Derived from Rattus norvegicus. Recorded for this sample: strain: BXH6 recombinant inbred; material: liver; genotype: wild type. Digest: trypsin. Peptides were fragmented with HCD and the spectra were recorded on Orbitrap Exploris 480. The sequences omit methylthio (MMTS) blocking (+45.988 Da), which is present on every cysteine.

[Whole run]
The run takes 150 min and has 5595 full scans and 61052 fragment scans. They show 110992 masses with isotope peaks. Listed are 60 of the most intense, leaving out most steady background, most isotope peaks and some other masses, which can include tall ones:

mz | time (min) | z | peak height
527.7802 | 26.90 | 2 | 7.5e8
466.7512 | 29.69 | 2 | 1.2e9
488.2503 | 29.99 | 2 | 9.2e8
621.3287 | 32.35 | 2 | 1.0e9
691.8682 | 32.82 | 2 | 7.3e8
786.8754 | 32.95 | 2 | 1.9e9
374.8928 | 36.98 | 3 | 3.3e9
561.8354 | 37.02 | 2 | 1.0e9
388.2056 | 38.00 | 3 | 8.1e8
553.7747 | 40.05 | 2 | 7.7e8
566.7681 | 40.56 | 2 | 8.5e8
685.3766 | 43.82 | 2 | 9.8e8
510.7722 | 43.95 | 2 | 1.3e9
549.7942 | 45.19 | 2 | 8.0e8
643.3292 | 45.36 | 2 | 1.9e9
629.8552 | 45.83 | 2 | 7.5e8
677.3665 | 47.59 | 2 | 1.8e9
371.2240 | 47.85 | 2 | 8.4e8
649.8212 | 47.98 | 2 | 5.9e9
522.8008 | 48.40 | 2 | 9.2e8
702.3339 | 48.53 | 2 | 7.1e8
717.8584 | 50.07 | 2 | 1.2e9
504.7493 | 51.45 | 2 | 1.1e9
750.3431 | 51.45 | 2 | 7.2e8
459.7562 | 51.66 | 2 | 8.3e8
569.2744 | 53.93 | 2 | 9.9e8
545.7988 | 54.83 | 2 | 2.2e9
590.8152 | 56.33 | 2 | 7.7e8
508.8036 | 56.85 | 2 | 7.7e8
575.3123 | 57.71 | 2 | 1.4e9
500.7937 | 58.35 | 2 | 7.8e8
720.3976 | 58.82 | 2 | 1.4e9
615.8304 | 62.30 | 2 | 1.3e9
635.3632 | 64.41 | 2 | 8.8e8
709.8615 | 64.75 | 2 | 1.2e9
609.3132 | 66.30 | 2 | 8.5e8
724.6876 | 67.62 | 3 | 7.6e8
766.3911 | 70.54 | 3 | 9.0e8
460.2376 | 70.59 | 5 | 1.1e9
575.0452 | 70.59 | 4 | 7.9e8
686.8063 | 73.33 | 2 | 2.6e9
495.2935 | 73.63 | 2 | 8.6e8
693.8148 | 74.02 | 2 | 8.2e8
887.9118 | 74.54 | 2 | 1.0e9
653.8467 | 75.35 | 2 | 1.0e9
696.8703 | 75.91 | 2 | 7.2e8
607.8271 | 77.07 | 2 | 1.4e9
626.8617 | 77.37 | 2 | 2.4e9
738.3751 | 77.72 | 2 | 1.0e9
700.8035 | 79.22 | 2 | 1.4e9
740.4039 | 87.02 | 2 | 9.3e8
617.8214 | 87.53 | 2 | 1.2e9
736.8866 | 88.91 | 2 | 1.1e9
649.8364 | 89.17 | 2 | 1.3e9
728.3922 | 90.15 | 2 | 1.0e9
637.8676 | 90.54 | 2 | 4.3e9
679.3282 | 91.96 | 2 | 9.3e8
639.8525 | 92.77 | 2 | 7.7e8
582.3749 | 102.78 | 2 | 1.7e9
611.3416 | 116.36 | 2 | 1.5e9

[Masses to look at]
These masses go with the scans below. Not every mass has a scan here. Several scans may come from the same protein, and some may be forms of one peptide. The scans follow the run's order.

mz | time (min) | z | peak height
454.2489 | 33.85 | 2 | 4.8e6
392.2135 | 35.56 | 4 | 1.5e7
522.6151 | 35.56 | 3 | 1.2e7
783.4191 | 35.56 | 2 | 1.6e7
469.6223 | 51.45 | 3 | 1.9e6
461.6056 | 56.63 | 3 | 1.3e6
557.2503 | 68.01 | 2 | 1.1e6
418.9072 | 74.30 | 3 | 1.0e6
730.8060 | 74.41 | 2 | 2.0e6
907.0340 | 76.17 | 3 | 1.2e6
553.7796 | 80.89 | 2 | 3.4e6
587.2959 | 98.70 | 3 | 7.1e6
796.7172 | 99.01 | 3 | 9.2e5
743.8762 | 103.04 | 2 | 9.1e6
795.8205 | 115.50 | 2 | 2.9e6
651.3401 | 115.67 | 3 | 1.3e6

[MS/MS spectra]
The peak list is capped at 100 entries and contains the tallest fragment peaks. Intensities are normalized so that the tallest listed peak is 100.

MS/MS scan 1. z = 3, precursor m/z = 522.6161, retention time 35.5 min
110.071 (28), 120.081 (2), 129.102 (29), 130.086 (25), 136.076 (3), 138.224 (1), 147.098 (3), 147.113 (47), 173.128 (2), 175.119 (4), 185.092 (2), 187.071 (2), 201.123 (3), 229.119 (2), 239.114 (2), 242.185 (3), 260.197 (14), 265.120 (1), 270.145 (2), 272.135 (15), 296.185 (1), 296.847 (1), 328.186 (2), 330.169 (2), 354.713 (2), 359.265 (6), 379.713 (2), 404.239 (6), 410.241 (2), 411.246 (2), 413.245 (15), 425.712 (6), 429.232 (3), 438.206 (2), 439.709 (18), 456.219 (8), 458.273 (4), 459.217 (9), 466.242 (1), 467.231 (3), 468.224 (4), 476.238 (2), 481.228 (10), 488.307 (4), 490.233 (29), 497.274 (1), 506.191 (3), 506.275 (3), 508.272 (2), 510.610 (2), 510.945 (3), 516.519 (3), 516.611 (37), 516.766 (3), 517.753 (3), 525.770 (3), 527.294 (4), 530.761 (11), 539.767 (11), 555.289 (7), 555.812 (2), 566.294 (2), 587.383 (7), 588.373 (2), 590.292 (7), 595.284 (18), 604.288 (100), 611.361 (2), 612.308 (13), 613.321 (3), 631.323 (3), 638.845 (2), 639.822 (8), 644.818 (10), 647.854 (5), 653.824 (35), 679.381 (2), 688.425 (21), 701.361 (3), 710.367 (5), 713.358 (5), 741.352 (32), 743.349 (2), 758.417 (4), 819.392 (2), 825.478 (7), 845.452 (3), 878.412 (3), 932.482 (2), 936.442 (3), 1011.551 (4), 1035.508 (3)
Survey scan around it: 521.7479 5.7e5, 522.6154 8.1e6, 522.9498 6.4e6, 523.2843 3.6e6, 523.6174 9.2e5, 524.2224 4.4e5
Explained peaks: 604.29 is b11(2+) | 147.11 is y1 | 516.61 is parent-H2O(3+) | 653.82 is b12(2+) | 741.35 is b7 | 129.10 is y1-H2O | 490.23 is b9(2+) | 110.07 is H immonium | 130.09 is y1-NH3 | 688.43 is y6 | 439.71 is b8(2+) | 595.28 is b6-NH3 | 272.14 is b2 | 413.25 is y7(2+) | 260.20 is y2 | 612.31 is b6 | 530.76 is b10-H2O(2+) | 539.77 is b10(2+) | 644.82 is b12-H2O(2+) | 481.23 is b9-H2O(2+) | 456.22 is b4 | 825.48 is y7 | 555.29 is b5 | 404.24 is y7-H2O(2+) | 359.27 is y3 | 647.85 is y12(2+) | 713.36 is a7 | 710.37 is b13(2+) | 1011.55 is y9 | 527.29 is a5 | 488.31 is y4 | 429.23 is int TVEV | 506.28 is y9(2+) | 701.36 is b13-H2O(2+) | 878.41 is b8 | 242.19 is y2-H2O | 201.12 is int TV | 185.09 is int PS | 229.12 is int VE | 187.07 is int GE | 173.13 is int TV-CO | 438.21 is b4-H2O | 555.81 is y10(2+) | 638.85 is y12-H2O(2+) | 328.19 is int VEV | 239.11 is int HT | 497.27 is y9-H2O(2+)
Top hit: RDPSVGEHTVEVLK (99%)

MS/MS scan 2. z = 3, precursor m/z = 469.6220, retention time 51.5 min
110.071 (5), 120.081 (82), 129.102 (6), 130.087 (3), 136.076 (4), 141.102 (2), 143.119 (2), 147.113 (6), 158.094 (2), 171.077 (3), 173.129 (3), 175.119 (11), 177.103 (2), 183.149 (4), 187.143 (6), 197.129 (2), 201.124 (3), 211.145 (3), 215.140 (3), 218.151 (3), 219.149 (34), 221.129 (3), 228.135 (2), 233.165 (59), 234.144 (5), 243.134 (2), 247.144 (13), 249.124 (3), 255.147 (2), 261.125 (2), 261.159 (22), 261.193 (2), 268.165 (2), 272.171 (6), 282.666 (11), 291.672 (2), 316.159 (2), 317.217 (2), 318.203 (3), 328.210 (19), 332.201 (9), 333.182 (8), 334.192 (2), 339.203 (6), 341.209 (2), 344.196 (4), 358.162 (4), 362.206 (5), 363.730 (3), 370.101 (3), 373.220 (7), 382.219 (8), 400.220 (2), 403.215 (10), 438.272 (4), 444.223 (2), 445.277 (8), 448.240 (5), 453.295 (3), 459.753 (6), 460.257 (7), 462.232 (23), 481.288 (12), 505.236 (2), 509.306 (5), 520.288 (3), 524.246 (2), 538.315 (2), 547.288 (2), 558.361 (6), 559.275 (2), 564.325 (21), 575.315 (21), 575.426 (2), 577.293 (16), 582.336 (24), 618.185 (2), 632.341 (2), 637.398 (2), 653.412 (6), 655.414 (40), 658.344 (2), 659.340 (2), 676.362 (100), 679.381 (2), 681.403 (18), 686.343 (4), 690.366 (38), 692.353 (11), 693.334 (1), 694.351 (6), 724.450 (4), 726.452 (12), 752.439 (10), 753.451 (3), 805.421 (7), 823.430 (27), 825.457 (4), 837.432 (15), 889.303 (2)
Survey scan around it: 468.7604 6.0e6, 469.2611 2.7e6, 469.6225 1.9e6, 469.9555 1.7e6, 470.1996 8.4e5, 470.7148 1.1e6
Explained peaks: 655.41 is y7 | 582.34 is b6 | 564.33 is b6-H2O | 328.21 is y7(2+) | 681.40 is b7 | 481.29 is b5 | 726.45 is y8 | 282.67 is b6-H2O(2+) | 752.44 is b8 | 332.20 is b7-H2O(2+) | 445.28 is y5 | 382.22 is b4 | 129.10 is y1-H2O | 339.20 is int APLG | 653.41 is a7 | 558.36 is y6 | 147.11 is y1 | 509.31 is int PLGAVA | 438.27 is int PLGAV | 724.45 is a8 | 218.15 is y2 | 453.30 is a5 | 130.09 is y1-NH3 | 363.73 is y8(2+) | 201.12 is y2-NH3 | 268.17 is int PAV | 291.67 is b6(2+) | 341.21 is b7(2+) | 317.22 is y3 | 228.14 is int GAV
Top hit: RGPAVTVAPLGAVAK (99%)
Probably mixed in: M(ox)CHPSVDGFTPR/3 at m/z 470.20, with 175.12 is y1 | 272.17 is y2 | 373.22 is y3 | 520.29 is y4 | 618.19 is b5 | 889.30 is b8

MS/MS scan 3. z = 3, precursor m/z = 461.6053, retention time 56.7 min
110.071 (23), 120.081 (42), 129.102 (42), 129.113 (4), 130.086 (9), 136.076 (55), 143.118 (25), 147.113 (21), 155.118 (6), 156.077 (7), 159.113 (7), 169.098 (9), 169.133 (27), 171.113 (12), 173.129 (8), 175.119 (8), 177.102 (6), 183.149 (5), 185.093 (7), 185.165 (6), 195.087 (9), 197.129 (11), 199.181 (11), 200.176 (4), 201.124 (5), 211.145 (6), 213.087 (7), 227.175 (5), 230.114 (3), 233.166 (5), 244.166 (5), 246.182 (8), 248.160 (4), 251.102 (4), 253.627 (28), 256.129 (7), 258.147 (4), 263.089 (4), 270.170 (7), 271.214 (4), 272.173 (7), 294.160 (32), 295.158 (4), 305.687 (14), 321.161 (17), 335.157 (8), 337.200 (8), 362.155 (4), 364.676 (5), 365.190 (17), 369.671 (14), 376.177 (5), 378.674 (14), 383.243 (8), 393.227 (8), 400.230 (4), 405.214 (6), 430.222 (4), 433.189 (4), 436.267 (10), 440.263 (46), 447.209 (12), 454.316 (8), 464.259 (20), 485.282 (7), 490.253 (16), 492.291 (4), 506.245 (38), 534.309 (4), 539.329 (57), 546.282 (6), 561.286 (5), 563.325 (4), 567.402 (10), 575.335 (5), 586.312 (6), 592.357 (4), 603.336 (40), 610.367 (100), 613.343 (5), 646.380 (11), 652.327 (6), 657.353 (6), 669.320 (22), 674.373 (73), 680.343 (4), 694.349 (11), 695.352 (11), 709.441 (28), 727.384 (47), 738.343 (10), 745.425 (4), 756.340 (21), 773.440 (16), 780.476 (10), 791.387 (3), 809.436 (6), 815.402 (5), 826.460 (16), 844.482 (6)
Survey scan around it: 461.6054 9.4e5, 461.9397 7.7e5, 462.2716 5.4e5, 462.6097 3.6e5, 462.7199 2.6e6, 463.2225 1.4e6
Explained peaks: 610.37 is y6 | 674.37 is b6 | 539.33 is y5 | 440.26 is y4 | 129.10 is y1-H2O | 603.34 is b5 | 709.44 is y7 | 110.07 is H immonium | 147.11 is y1 | 773.44 is b7 | 490.25 is b4 | 826.46 is b8-H2O | 305.69 is y6(2+) | 447.21 is int LCLA | 646.38 is a6 | 780.48 is y8 | 130.09 is y1-NH3 | 246.18 is y2 | 393.23 is int VGHV | 383.24 is y3 | 270.17 is y5(2+) | 586.31 is b5-NH3 | 211.15 is b2-NH3 | 844.48 is b8 | 657.35 is b6-NH3 | 200.18 is a2 | 362.16 is int VLC
Top hit: KVLCLAVAVGHVK (99%)

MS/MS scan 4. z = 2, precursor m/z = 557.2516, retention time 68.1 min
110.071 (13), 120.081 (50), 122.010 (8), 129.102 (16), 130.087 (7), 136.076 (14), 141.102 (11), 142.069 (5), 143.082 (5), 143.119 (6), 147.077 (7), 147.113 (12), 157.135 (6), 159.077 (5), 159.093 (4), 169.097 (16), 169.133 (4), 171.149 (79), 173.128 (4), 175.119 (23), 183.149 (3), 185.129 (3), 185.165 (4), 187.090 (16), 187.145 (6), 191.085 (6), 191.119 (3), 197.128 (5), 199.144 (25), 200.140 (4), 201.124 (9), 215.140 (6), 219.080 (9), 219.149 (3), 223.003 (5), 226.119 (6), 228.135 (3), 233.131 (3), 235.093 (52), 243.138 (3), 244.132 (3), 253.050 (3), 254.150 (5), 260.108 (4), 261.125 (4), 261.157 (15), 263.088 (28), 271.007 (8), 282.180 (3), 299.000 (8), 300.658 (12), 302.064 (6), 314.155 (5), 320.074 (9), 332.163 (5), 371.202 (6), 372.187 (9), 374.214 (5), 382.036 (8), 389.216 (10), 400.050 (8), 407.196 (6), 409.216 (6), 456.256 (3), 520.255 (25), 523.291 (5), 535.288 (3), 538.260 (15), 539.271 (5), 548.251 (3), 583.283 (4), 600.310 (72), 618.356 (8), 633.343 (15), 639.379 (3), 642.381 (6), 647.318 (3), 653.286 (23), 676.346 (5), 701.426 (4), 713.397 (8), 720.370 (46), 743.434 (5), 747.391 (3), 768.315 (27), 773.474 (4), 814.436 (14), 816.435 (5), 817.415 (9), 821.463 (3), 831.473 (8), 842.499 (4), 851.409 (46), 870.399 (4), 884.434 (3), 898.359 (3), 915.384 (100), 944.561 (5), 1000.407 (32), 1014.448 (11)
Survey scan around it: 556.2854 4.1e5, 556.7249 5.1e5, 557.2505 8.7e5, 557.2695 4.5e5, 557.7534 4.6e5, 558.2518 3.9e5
Explained peaks: 235.09 is a2 | 851.41 is y7 | 720.37 is y6 | 1000.41 is y8 | 263.09 is b2 | 520.26 is y4 | 129.10 is y1-H2O | 261.16 is y2 | 633.34 is y5 | 147.11 is y1 | 389.22 is y3 | 372.19 is y3-NH3 | 130.09 is y1-NH3 | 371.20 is y3-H2O | 314.16 is int MSL-H2O | 332.16 is int MSL | 244.13 is y2-NH3
Top hit: LCMSLMQNK (99%)
Probably mixed in: VVFDDTFDR/2 at m/z 557.27, with 175.12 is y1 | 199.14 is b2 | 538.26 is y4 | 653.29 is y5 | 768.32 is y6 | 915.38 is y7 | 1014.45 is y8

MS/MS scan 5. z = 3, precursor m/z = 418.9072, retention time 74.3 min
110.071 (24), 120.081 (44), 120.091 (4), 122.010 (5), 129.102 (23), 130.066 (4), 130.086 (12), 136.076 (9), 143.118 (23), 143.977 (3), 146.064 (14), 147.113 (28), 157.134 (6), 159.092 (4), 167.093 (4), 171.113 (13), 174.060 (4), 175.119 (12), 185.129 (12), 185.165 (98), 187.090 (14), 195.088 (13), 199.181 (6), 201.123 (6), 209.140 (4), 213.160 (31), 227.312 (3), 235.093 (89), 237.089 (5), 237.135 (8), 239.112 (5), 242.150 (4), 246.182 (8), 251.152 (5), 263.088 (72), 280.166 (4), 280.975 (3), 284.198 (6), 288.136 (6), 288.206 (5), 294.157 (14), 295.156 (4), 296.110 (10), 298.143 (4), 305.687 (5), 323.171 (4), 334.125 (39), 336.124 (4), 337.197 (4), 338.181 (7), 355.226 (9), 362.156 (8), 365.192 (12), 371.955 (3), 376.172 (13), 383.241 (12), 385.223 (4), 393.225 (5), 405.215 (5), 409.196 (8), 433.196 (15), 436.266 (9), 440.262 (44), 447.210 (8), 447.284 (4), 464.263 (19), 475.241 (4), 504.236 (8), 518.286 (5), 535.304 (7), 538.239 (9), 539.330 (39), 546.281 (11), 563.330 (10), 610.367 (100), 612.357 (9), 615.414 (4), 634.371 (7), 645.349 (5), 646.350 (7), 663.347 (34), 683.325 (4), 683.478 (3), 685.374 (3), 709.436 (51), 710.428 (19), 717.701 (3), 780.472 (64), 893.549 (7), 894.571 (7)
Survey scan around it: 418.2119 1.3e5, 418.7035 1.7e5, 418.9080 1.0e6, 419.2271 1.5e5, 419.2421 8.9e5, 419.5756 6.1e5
Relative to scan 3, the neutral mass is about 128.09 Da lighter. Shared peaks include scan 3's y2, y3, y4, y5, y6, y6(2+), y7 and y8. Moved by the same mass: that scan's b4 to 362.16 (b3 here), b5 to 475.24 (b4 here), b6 to 546.28 (b5 here), b7 to 645.35 (b6 here).
Explained peaks: 610.37 is y6 | 185.17 is a2 | 235.09 is int LC-CO | 263.09 is int LC | 780.47 is y8 | 709.44 is y7 | 440.26 is y4 | 334.13 is int CLA | 539.33 is y5 | 213.16 is b2 | 147.11 is y1 | 110.07 is H immonium | 129.10 is y1-H2O | 143.12 is int AV-CO | 433.20 is int CLAV | 294.16 is int VGH | 376.17 is int LCL | 171.11 is int AV | 195.09 is int GH | 365.19 is int AVGH | 383.24 is y3 | 130.09 is y1-NH3 | 185.13 is int LA | 546.28 is b5 | 355.23 is y7(2+) | 362.16 is b3 | 447.21 is int LCLA | 246.18 is y2 | 237.14 is int HV | 893.55 is y9 | 157.13 is int LA-CO | 284.20 is int LAV | 518.29 is a5 | 305.69 is y6(2+) | 645.35 is b6 | 393.23 is int VGHV | 242.15 is int AVA | 447.28 is y9(2+) | 209.14 is int HV-CO | 475.24 is b4 | 167.09 is int GH-CO
Top hit: VLCLAVAVGHVK (99%)

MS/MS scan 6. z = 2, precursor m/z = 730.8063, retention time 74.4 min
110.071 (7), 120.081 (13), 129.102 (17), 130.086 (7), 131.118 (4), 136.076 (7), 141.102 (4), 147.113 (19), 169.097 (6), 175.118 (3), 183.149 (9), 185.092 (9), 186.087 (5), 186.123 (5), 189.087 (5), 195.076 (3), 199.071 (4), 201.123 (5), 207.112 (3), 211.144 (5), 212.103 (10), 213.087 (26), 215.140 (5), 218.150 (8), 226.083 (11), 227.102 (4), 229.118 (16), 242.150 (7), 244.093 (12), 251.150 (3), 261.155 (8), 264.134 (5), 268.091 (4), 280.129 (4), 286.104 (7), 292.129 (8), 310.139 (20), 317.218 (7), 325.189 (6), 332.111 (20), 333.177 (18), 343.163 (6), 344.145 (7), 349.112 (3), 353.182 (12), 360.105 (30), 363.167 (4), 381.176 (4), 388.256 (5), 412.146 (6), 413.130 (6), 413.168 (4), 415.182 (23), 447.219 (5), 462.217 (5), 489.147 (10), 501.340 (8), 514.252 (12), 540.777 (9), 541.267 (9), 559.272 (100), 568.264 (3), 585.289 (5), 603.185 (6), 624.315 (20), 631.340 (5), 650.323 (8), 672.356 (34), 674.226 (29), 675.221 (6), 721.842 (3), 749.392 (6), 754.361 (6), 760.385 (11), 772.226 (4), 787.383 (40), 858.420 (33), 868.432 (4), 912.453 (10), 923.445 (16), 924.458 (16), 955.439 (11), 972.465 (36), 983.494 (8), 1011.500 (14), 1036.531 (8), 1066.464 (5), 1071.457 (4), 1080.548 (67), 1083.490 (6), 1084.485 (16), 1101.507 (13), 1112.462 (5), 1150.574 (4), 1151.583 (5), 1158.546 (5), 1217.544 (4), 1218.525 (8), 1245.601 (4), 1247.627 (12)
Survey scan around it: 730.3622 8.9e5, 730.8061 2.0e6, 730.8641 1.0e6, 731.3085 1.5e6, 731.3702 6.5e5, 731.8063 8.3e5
Explained peaks: 559.27 is y5 | 787.38 is y7 | 972.47 is y9 | 672.36 is y6 | 858.42 is y8 | 360.11 is b3 | 674.23 is b6 | 332.11 is a3 | 147.11 is y1 | 333.18 is y3 | 129.10 is y1-H2O | 1084.49 is y10-NH3 | 1101.51 is y10 | 955.44 is y9-NH3 | 489.15 is b4 | 541.27 is y5-H2O | 130.09 is y1-NH3 | 1083.49 is y10-H2O | 343.16 is int VEN | 603.19 is b5 | 462.22 is y4 | 772.23 is b7-NH3 | 413.17 is int PEGE
Top hit: (pyro)-QCVENADLPEGEK (99%)

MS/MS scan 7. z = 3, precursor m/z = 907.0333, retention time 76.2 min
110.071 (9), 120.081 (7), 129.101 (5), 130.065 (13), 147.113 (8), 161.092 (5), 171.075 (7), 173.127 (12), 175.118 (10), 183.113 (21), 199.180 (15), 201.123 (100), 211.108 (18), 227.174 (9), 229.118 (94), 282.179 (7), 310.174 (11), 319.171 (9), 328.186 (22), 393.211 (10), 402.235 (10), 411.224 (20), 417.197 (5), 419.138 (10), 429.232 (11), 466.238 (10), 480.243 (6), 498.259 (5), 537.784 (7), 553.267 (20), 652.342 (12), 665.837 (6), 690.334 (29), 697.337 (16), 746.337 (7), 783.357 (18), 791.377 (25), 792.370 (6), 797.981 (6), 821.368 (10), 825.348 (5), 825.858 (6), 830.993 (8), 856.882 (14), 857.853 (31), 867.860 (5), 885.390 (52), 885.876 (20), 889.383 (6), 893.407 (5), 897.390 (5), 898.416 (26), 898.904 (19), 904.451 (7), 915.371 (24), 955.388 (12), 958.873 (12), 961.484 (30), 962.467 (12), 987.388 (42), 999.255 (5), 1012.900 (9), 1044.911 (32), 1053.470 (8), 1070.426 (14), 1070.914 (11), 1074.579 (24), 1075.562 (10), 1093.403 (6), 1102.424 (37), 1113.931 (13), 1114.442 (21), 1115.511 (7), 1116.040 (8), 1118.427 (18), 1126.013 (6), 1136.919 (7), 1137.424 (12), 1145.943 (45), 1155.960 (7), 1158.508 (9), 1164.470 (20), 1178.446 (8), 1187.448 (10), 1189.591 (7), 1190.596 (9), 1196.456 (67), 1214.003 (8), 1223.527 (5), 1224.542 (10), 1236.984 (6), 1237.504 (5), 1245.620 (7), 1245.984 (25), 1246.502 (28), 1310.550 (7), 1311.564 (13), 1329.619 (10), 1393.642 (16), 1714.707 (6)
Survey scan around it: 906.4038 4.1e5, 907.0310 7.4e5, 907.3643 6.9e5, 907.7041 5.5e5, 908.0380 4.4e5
Explained peaks: 201.12 is a2 | 229.12 is b2 | 1196.46 is y23(2+) | 1145.94 is y22(2+) | 987.39 is y19(2+) | 1102.42 is y21(2+) | 1044.91 is y20(2+) | 857.85 is y16(2+) | 961.48 is y9 | 690.33 is y6 | 1245.98 is y24(2+) | 791.38 is y7 | 1074.58 is y10 | 915.37 is y17(2+) | 328.19 is b3 | 1114.44 is y22-CH4SO(2+) isotope | 411.22 is b4-H2O | 553.27 is y5 | 783.36 is y15(2+) | 211.11 is b2-H2O | 1118.43 is b22-H2O(2+) | 697.34 is y13(2+) | 1393.64 is y13 | 1113.93 is y22-CH4SO(2+) | 955.39 is y19-CH4SO(2+) | 958.87 is y18(2+) | 1137.42 is y22-NH3(2+) | 310.17 is b3-H2O | 429.23 is b4 | 1187.45 is y23-H2O(2+) | 175.12 is y1 | 466.24 is y4 | 419.14 is int TSDD | 110.07 is H immonium | 319.17 is y3 | 1190.60 is y11 isotope | 1012.90 is y20-CH4SO(2+) | 830.99 is y24(3+) | 1189.59 is y11 | 537.78 is y10(2+) | 1136.92 is y22-H2O(2+) | 120.08 is F immonium | 746.34 is y14-NH3(2+) | 904.45 is y8 | 1236.98 is y24-H2O(2+) | 1714.71 is y16 | 1093.40 is y21-H2O(2+) | 498.26 is b5-H2O | 1237.50 is y24-NH3(2+)
Top hit: EVVTSDDGSDCGDGM(ox)DLGLTHSFSGR (99%)

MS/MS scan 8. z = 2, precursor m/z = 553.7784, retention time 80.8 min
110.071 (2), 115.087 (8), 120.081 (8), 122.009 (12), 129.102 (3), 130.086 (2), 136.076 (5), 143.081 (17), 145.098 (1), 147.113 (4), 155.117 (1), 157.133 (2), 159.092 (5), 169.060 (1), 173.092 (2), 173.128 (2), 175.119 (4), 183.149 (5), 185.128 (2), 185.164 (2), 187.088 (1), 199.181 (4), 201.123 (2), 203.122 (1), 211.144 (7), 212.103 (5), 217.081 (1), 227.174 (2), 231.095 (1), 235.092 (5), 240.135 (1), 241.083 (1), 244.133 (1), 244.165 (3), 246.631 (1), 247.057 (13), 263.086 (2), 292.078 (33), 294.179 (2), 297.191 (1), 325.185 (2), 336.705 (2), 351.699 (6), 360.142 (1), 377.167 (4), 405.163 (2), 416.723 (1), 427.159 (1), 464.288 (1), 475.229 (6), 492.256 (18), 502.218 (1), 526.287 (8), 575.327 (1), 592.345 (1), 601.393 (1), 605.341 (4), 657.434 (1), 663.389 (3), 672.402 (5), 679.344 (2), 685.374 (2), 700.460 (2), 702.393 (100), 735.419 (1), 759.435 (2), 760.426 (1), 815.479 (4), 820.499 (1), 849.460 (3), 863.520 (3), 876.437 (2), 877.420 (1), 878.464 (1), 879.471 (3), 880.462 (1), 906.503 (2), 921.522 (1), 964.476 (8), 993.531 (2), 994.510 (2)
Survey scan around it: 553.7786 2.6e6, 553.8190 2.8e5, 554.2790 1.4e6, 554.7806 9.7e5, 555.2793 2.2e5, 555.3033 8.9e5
Explained peaks: 702.39 is y6 | 292.08 is b3 | 492.26 is y4 | 143.08 is b2 | 115.09 is a2 | 964.48 is y8 | 211.14 is int LP | 475.23 is y4-NH3 | 351.70 is y6(2+) | 183.15 is int LP-CO | 235.09 is int CL-CO | 136.08 is Y immonium | 815.48 is y7 | 377.17 is a4 | 605.34 is y5 | 175.12 is y1 | 685.37 is y6-NH3 | 263.09 is int CL | 405.16 is b4 | 360.14 is int CLP | 502.22 is b5
Top hit: AACLPLPGYR (99%)

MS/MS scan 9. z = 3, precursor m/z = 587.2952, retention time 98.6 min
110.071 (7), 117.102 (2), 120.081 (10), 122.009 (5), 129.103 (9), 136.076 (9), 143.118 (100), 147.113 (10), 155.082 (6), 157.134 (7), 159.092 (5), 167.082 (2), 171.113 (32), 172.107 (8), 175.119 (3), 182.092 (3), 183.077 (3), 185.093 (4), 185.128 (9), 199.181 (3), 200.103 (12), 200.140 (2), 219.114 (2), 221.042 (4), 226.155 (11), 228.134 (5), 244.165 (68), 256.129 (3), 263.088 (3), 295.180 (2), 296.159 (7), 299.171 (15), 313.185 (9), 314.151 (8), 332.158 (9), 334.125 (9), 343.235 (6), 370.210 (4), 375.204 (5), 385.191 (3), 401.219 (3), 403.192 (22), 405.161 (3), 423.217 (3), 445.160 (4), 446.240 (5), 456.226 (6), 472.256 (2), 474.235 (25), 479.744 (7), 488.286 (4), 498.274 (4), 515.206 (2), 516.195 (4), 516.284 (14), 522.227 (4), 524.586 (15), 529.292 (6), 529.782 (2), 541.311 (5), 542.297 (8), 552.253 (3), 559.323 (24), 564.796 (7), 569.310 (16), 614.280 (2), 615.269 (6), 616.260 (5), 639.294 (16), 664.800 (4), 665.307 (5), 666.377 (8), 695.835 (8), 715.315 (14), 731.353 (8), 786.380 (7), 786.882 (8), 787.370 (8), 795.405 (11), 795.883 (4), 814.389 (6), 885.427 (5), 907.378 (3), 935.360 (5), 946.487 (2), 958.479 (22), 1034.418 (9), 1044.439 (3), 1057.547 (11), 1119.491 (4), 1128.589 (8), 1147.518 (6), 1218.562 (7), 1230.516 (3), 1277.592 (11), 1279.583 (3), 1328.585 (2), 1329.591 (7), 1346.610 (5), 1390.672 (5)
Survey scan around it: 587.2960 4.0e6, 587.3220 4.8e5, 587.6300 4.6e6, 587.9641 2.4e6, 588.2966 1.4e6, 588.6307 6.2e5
Explained peaks: 143.12 is a2 | 244.17 is y2 | 171.11 is b2 | 958.48 is y7 | 639.29 is y10(2+) | 299.17 is b3 | 200.10 is int QA | 226.16 is y2-H2O | 1057.55 is y8 | 1277.59 is y10 | 147.11 is y1 | 136.08 is Y immonium | 129.10 is y1-H2O | 334.13 is int ALC | 185.13 is int AL | 313.19 is int QAL | 1128.59 is y9 | 731.35 is y12(2+) | 786.88 is y13-H2O(2+) isotope | 666.38 is y5 | 695.84 is y11(2+) | 172.11 is int QA-CO | 564.80 is y9(2+) | 157.13 is int AL-CO | 110.07 is H immonium | 786.38 is y13-H2O(2+) | 479.74 is y7(2+) | 615.27 is b6-NH3 | 343.24 is y3 | 159.09 is W immonium | 1390.67 is y11 | 228.13 is int VQ | 221.04 is int CA | 370.21 is b4 | 405.16 is int ALCA | 423.22 is int HWV | 263.09 is int LC | 552.25 is int EHWV | 614.28 is b6-H2O | 200.14 is int VQ-CO
Top hit: AVQALCAVYEHWVPK (99%)

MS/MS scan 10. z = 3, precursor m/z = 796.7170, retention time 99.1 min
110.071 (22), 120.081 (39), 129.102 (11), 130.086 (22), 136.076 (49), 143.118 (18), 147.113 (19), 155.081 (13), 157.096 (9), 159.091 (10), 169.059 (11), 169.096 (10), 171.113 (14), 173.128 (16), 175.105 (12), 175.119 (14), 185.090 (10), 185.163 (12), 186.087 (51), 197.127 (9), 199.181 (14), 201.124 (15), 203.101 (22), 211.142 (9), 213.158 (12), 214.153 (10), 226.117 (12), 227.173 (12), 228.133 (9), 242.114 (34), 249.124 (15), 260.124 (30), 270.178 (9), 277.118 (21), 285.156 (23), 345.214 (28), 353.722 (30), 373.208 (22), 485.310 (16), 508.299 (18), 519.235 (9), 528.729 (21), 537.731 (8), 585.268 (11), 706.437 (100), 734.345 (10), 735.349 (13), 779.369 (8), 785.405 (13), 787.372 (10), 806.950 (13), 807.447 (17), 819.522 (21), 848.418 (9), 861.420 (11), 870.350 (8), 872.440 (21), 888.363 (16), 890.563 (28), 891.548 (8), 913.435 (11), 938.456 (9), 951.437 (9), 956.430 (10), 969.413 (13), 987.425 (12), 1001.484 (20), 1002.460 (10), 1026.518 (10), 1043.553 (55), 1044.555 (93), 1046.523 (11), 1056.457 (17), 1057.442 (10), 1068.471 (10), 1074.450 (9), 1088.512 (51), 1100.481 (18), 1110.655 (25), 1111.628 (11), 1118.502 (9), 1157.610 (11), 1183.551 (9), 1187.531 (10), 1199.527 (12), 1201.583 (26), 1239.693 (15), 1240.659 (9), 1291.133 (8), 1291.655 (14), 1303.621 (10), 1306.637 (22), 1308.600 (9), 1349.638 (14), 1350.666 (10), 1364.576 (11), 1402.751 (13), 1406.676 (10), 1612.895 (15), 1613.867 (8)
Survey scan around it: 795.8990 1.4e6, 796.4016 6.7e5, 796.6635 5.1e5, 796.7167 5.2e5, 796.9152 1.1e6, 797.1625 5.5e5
Explained peaks: 1088.51 is y9 | 136.08 is Y immonium | 1201.58 is y10 | 110.07 is H immonium | 872.44 is y7 | 1001.48 is y8 | 508.30 is y4 | 1056.46 is b10-H2O | 888.36 is b8 | 175.12 is y1 | 171.11 is a2 | 969.41 is b9-H2O | 785.41 is y6 | 987.43 is b9 | 1187.53 is b11 | 1057.44 is b10-NH3 | 1074.45 is b10 | 870.35 is b8-H2O
Top hit: TPEQCPSVVSLLSESYNPHVR (99%)

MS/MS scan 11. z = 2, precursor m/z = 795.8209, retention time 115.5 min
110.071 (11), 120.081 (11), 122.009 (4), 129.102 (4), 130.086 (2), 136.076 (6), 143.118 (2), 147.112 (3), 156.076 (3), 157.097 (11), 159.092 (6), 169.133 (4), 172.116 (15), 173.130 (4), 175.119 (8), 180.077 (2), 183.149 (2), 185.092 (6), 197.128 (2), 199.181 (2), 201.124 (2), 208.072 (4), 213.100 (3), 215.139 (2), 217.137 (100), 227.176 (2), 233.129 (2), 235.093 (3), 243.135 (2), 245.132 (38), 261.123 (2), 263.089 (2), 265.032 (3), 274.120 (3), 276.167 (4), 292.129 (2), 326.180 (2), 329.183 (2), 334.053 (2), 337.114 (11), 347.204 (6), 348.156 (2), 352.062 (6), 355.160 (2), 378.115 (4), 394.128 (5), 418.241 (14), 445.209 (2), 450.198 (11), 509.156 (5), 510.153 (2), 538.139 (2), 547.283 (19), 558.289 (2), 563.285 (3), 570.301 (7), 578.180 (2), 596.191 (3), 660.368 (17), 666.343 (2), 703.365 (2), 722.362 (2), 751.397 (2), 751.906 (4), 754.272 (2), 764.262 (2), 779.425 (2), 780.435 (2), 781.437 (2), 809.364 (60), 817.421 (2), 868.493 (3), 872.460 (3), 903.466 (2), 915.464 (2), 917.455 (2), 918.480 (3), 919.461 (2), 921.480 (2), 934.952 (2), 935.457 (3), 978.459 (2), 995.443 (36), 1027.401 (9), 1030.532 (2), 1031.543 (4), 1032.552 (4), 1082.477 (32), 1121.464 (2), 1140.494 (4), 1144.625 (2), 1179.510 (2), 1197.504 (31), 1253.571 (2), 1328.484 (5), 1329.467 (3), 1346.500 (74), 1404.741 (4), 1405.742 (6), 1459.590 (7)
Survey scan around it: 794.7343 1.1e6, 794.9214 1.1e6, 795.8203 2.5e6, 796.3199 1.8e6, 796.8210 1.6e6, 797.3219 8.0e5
Explained peaks: 217.14 is a2 | 1346.50 is y11 | 809.36 is y7 | 245.13 is b2 | 995.44 is y8 | 1082.48 is y9 | 1197.50 is y10 | 547.28 is y5 | 660.37 is y6 | 418.24 is y4 | 175.12 is y1 | 1459.59 is y12 | 159.09 is W immonium | 347.20 is y3 | 352.06 is int CDS | 394.13 is b3 | 1328.48 is y11-H2O | 509.16 is b4 | 378.12 is int LCD | 276.17 is y2 | 596.19 is b5 | 265.03 is int CD | 235.09 is int LC-CO | 274.12 is int SW | 1329.47 is y11-NH3 | 578.18 is b5-H2O | 263.09 is int LC | 243.14 is int IE | 764.26 is b6-H2O | 215.14 is int IE-CO | 334.05 is int CDS-H2O | 538.14 is int CDSW
Top hit: MLCDSWCIEAATR (99%)

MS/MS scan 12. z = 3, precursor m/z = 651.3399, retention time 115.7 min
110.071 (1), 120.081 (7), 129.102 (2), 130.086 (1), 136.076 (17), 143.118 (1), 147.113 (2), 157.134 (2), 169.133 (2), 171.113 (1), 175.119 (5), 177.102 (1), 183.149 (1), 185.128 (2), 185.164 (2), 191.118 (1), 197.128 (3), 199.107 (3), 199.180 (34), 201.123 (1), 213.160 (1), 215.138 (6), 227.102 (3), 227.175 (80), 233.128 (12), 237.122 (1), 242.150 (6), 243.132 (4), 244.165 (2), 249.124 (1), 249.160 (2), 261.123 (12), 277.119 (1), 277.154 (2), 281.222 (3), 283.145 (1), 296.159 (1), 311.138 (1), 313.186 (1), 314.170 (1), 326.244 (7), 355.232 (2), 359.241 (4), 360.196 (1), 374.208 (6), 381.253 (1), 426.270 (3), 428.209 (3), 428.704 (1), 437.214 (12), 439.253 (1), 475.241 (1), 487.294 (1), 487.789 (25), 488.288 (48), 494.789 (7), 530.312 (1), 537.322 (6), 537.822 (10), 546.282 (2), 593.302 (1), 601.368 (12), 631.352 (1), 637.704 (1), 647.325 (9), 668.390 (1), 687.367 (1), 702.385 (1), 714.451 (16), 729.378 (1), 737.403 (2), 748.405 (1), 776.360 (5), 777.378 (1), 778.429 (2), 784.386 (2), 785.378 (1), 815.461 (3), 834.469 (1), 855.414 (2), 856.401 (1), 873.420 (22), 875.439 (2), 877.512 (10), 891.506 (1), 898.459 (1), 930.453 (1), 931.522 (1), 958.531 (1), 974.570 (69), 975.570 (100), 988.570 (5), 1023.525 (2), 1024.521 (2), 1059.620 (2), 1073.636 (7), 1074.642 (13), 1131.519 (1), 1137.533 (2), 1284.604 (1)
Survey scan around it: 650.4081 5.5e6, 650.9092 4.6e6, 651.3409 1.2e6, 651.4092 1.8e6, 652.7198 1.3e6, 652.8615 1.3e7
Explained peaks: 873.42 is y7 | 136.08 is Y immonium | 437.21 is y7(2+) | 647.33 is y5 | 120.08 is F immonium | 242.15 is b3 | 175.12 is y1 | 776.36 is y6 | 428.21 is y7-H2O(2+) | 426.27 is b5 | 815.46 is b8 | 546.28 is y4 | 1137.53 is y9 | 355.23 is b4 | 855.41 is y7-H2O | 475.24 is y3 | 1284.60 is y10 | 668.39 is b7 | 856.40 is y7-NH3 | 428.70 is y7-NH3(2+)
Top hit: AGLLALEFYTPETANWR (99%)

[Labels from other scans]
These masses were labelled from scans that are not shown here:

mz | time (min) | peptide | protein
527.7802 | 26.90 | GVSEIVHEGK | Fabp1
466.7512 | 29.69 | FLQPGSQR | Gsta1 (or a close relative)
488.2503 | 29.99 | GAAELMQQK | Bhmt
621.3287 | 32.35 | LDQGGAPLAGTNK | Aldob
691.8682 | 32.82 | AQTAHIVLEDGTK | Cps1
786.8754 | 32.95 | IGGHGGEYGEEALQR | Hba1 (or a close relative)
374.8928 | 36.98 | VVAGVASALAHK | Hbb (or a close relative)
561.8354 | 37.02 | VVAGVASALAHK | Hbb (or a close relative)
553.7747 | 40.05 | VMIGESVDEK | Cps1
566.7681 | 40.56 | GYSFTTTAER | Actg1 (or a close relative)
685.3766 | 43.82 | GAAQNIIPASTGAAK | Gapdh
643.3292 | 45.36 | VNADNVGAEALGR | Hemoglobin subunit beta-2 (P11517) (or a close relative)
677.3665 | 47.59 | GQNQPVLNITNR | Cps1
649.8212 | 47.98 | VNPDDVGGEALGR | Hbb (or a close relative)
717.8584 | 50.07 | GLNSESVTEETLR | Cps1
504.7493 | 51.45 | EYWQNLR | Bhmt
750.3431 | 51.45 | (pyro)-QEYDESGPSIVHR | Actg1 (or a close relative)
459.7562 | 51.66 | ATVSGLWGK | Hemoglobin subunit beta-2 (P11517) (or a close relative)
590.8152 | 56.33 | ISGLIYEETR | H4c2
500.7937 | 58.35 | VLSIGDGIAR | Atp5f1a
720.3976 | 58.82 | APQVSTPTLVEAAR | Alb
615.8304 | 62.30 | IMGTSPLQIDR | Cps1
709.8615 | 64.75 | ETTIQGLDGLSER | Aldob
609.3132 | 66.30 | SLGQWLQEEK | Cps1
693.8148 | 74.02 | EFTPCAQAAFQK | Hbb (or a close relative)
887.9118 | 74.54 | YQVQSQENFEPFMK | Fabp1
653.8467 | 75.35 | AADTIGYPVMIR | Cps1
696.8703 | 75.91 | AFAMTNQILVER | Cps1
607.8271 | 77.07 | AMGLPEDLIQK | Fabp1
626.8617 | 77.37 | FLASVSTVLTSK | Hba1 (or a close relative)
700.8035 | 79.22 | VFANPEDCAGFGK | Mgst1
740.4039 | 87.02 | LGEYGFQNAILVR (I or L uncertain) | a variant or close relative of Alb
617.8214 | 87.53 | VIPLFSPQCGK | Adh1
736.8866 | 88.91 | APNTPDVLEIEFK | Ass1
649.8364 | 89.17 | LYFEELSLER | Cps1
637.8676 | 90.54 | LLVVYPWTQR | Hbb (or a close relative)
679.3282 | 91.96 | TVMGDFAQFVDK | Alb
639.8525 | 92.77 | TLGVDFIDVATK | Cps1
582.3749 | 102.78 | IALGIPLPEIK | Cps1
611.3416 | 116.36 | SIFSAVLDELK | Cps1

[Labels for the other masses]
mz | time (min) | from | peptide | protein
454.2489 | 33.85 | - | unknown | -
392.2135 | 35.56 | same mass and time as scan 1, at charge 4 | RDPSVGEHTVEVLK | Amacr
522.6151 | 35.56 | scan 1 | RDPSVGEHTVEVLK | Amacr
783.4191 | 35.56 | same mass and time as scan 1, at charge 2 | RDPSVGEHTVEVLK | Amacr
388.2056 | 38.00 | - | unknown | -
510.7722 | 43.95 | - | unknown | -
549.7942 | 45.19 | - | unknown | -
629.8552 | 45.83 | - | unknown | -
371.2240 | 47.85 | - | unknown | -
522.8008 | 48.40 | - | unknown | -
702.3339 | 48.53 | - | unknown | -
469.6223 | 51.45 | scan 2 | RGPAVTVAPLGAVAK | Tysnd1
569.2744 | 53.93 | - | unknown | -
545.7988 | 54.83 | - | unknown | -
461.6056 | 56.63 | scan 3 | KVLCLAVAVGHVK | Rpl10a
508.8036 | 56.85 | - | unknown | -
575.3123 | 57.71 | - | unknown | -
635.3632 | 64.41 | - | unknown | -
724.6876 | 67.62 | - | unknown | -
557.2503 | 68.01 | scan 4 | LCMSLMQNK | Psmd1
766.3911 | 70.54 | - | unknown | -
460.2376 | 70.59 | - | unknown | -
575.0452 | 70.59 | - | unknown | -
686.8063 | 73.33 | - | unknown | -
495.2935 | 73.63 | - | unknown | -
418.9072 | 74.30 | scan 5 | VLCLAVAVGHVK | Rpl10a
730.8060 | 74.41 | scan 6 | (pyro)-QCVENADLPEGEK | Psmd1
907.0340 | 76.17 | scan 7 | EVVTSDDGSDCGDGM(ox)DLGLTHSFSGR | Fga
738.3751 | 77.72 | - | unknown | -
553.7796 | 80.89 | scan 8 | AACLPLPGYR | Lcp1
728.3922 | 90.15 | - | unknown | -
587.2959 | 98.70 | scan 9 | AVQALCAVYEHWVPK | Ugdh
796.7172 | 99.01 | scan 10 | TPEQCPSVVSLLSESYNPHVR | Psmd1
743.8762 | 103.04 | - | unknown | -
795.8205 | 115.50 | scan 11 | MLCDSWCIEAATR | Acadvl
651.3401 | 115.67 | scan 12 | AGLLALEFYTPETANWR | Dpp3

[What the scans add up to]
- Scans 3 and 5: 2 peptides of Large ribosomal subunit protein uL1 (Rpl10a, P62907). These scans cover residues 161-173 of its 217 residues.
- Scans 4, 6 and 10: 3 peptides of 26S proteasome non-ATPase regulatory subunit 1 (Psmd1, O88761). These scans cover residues 111-123, 183-191 and 629-649 of its 953 residues.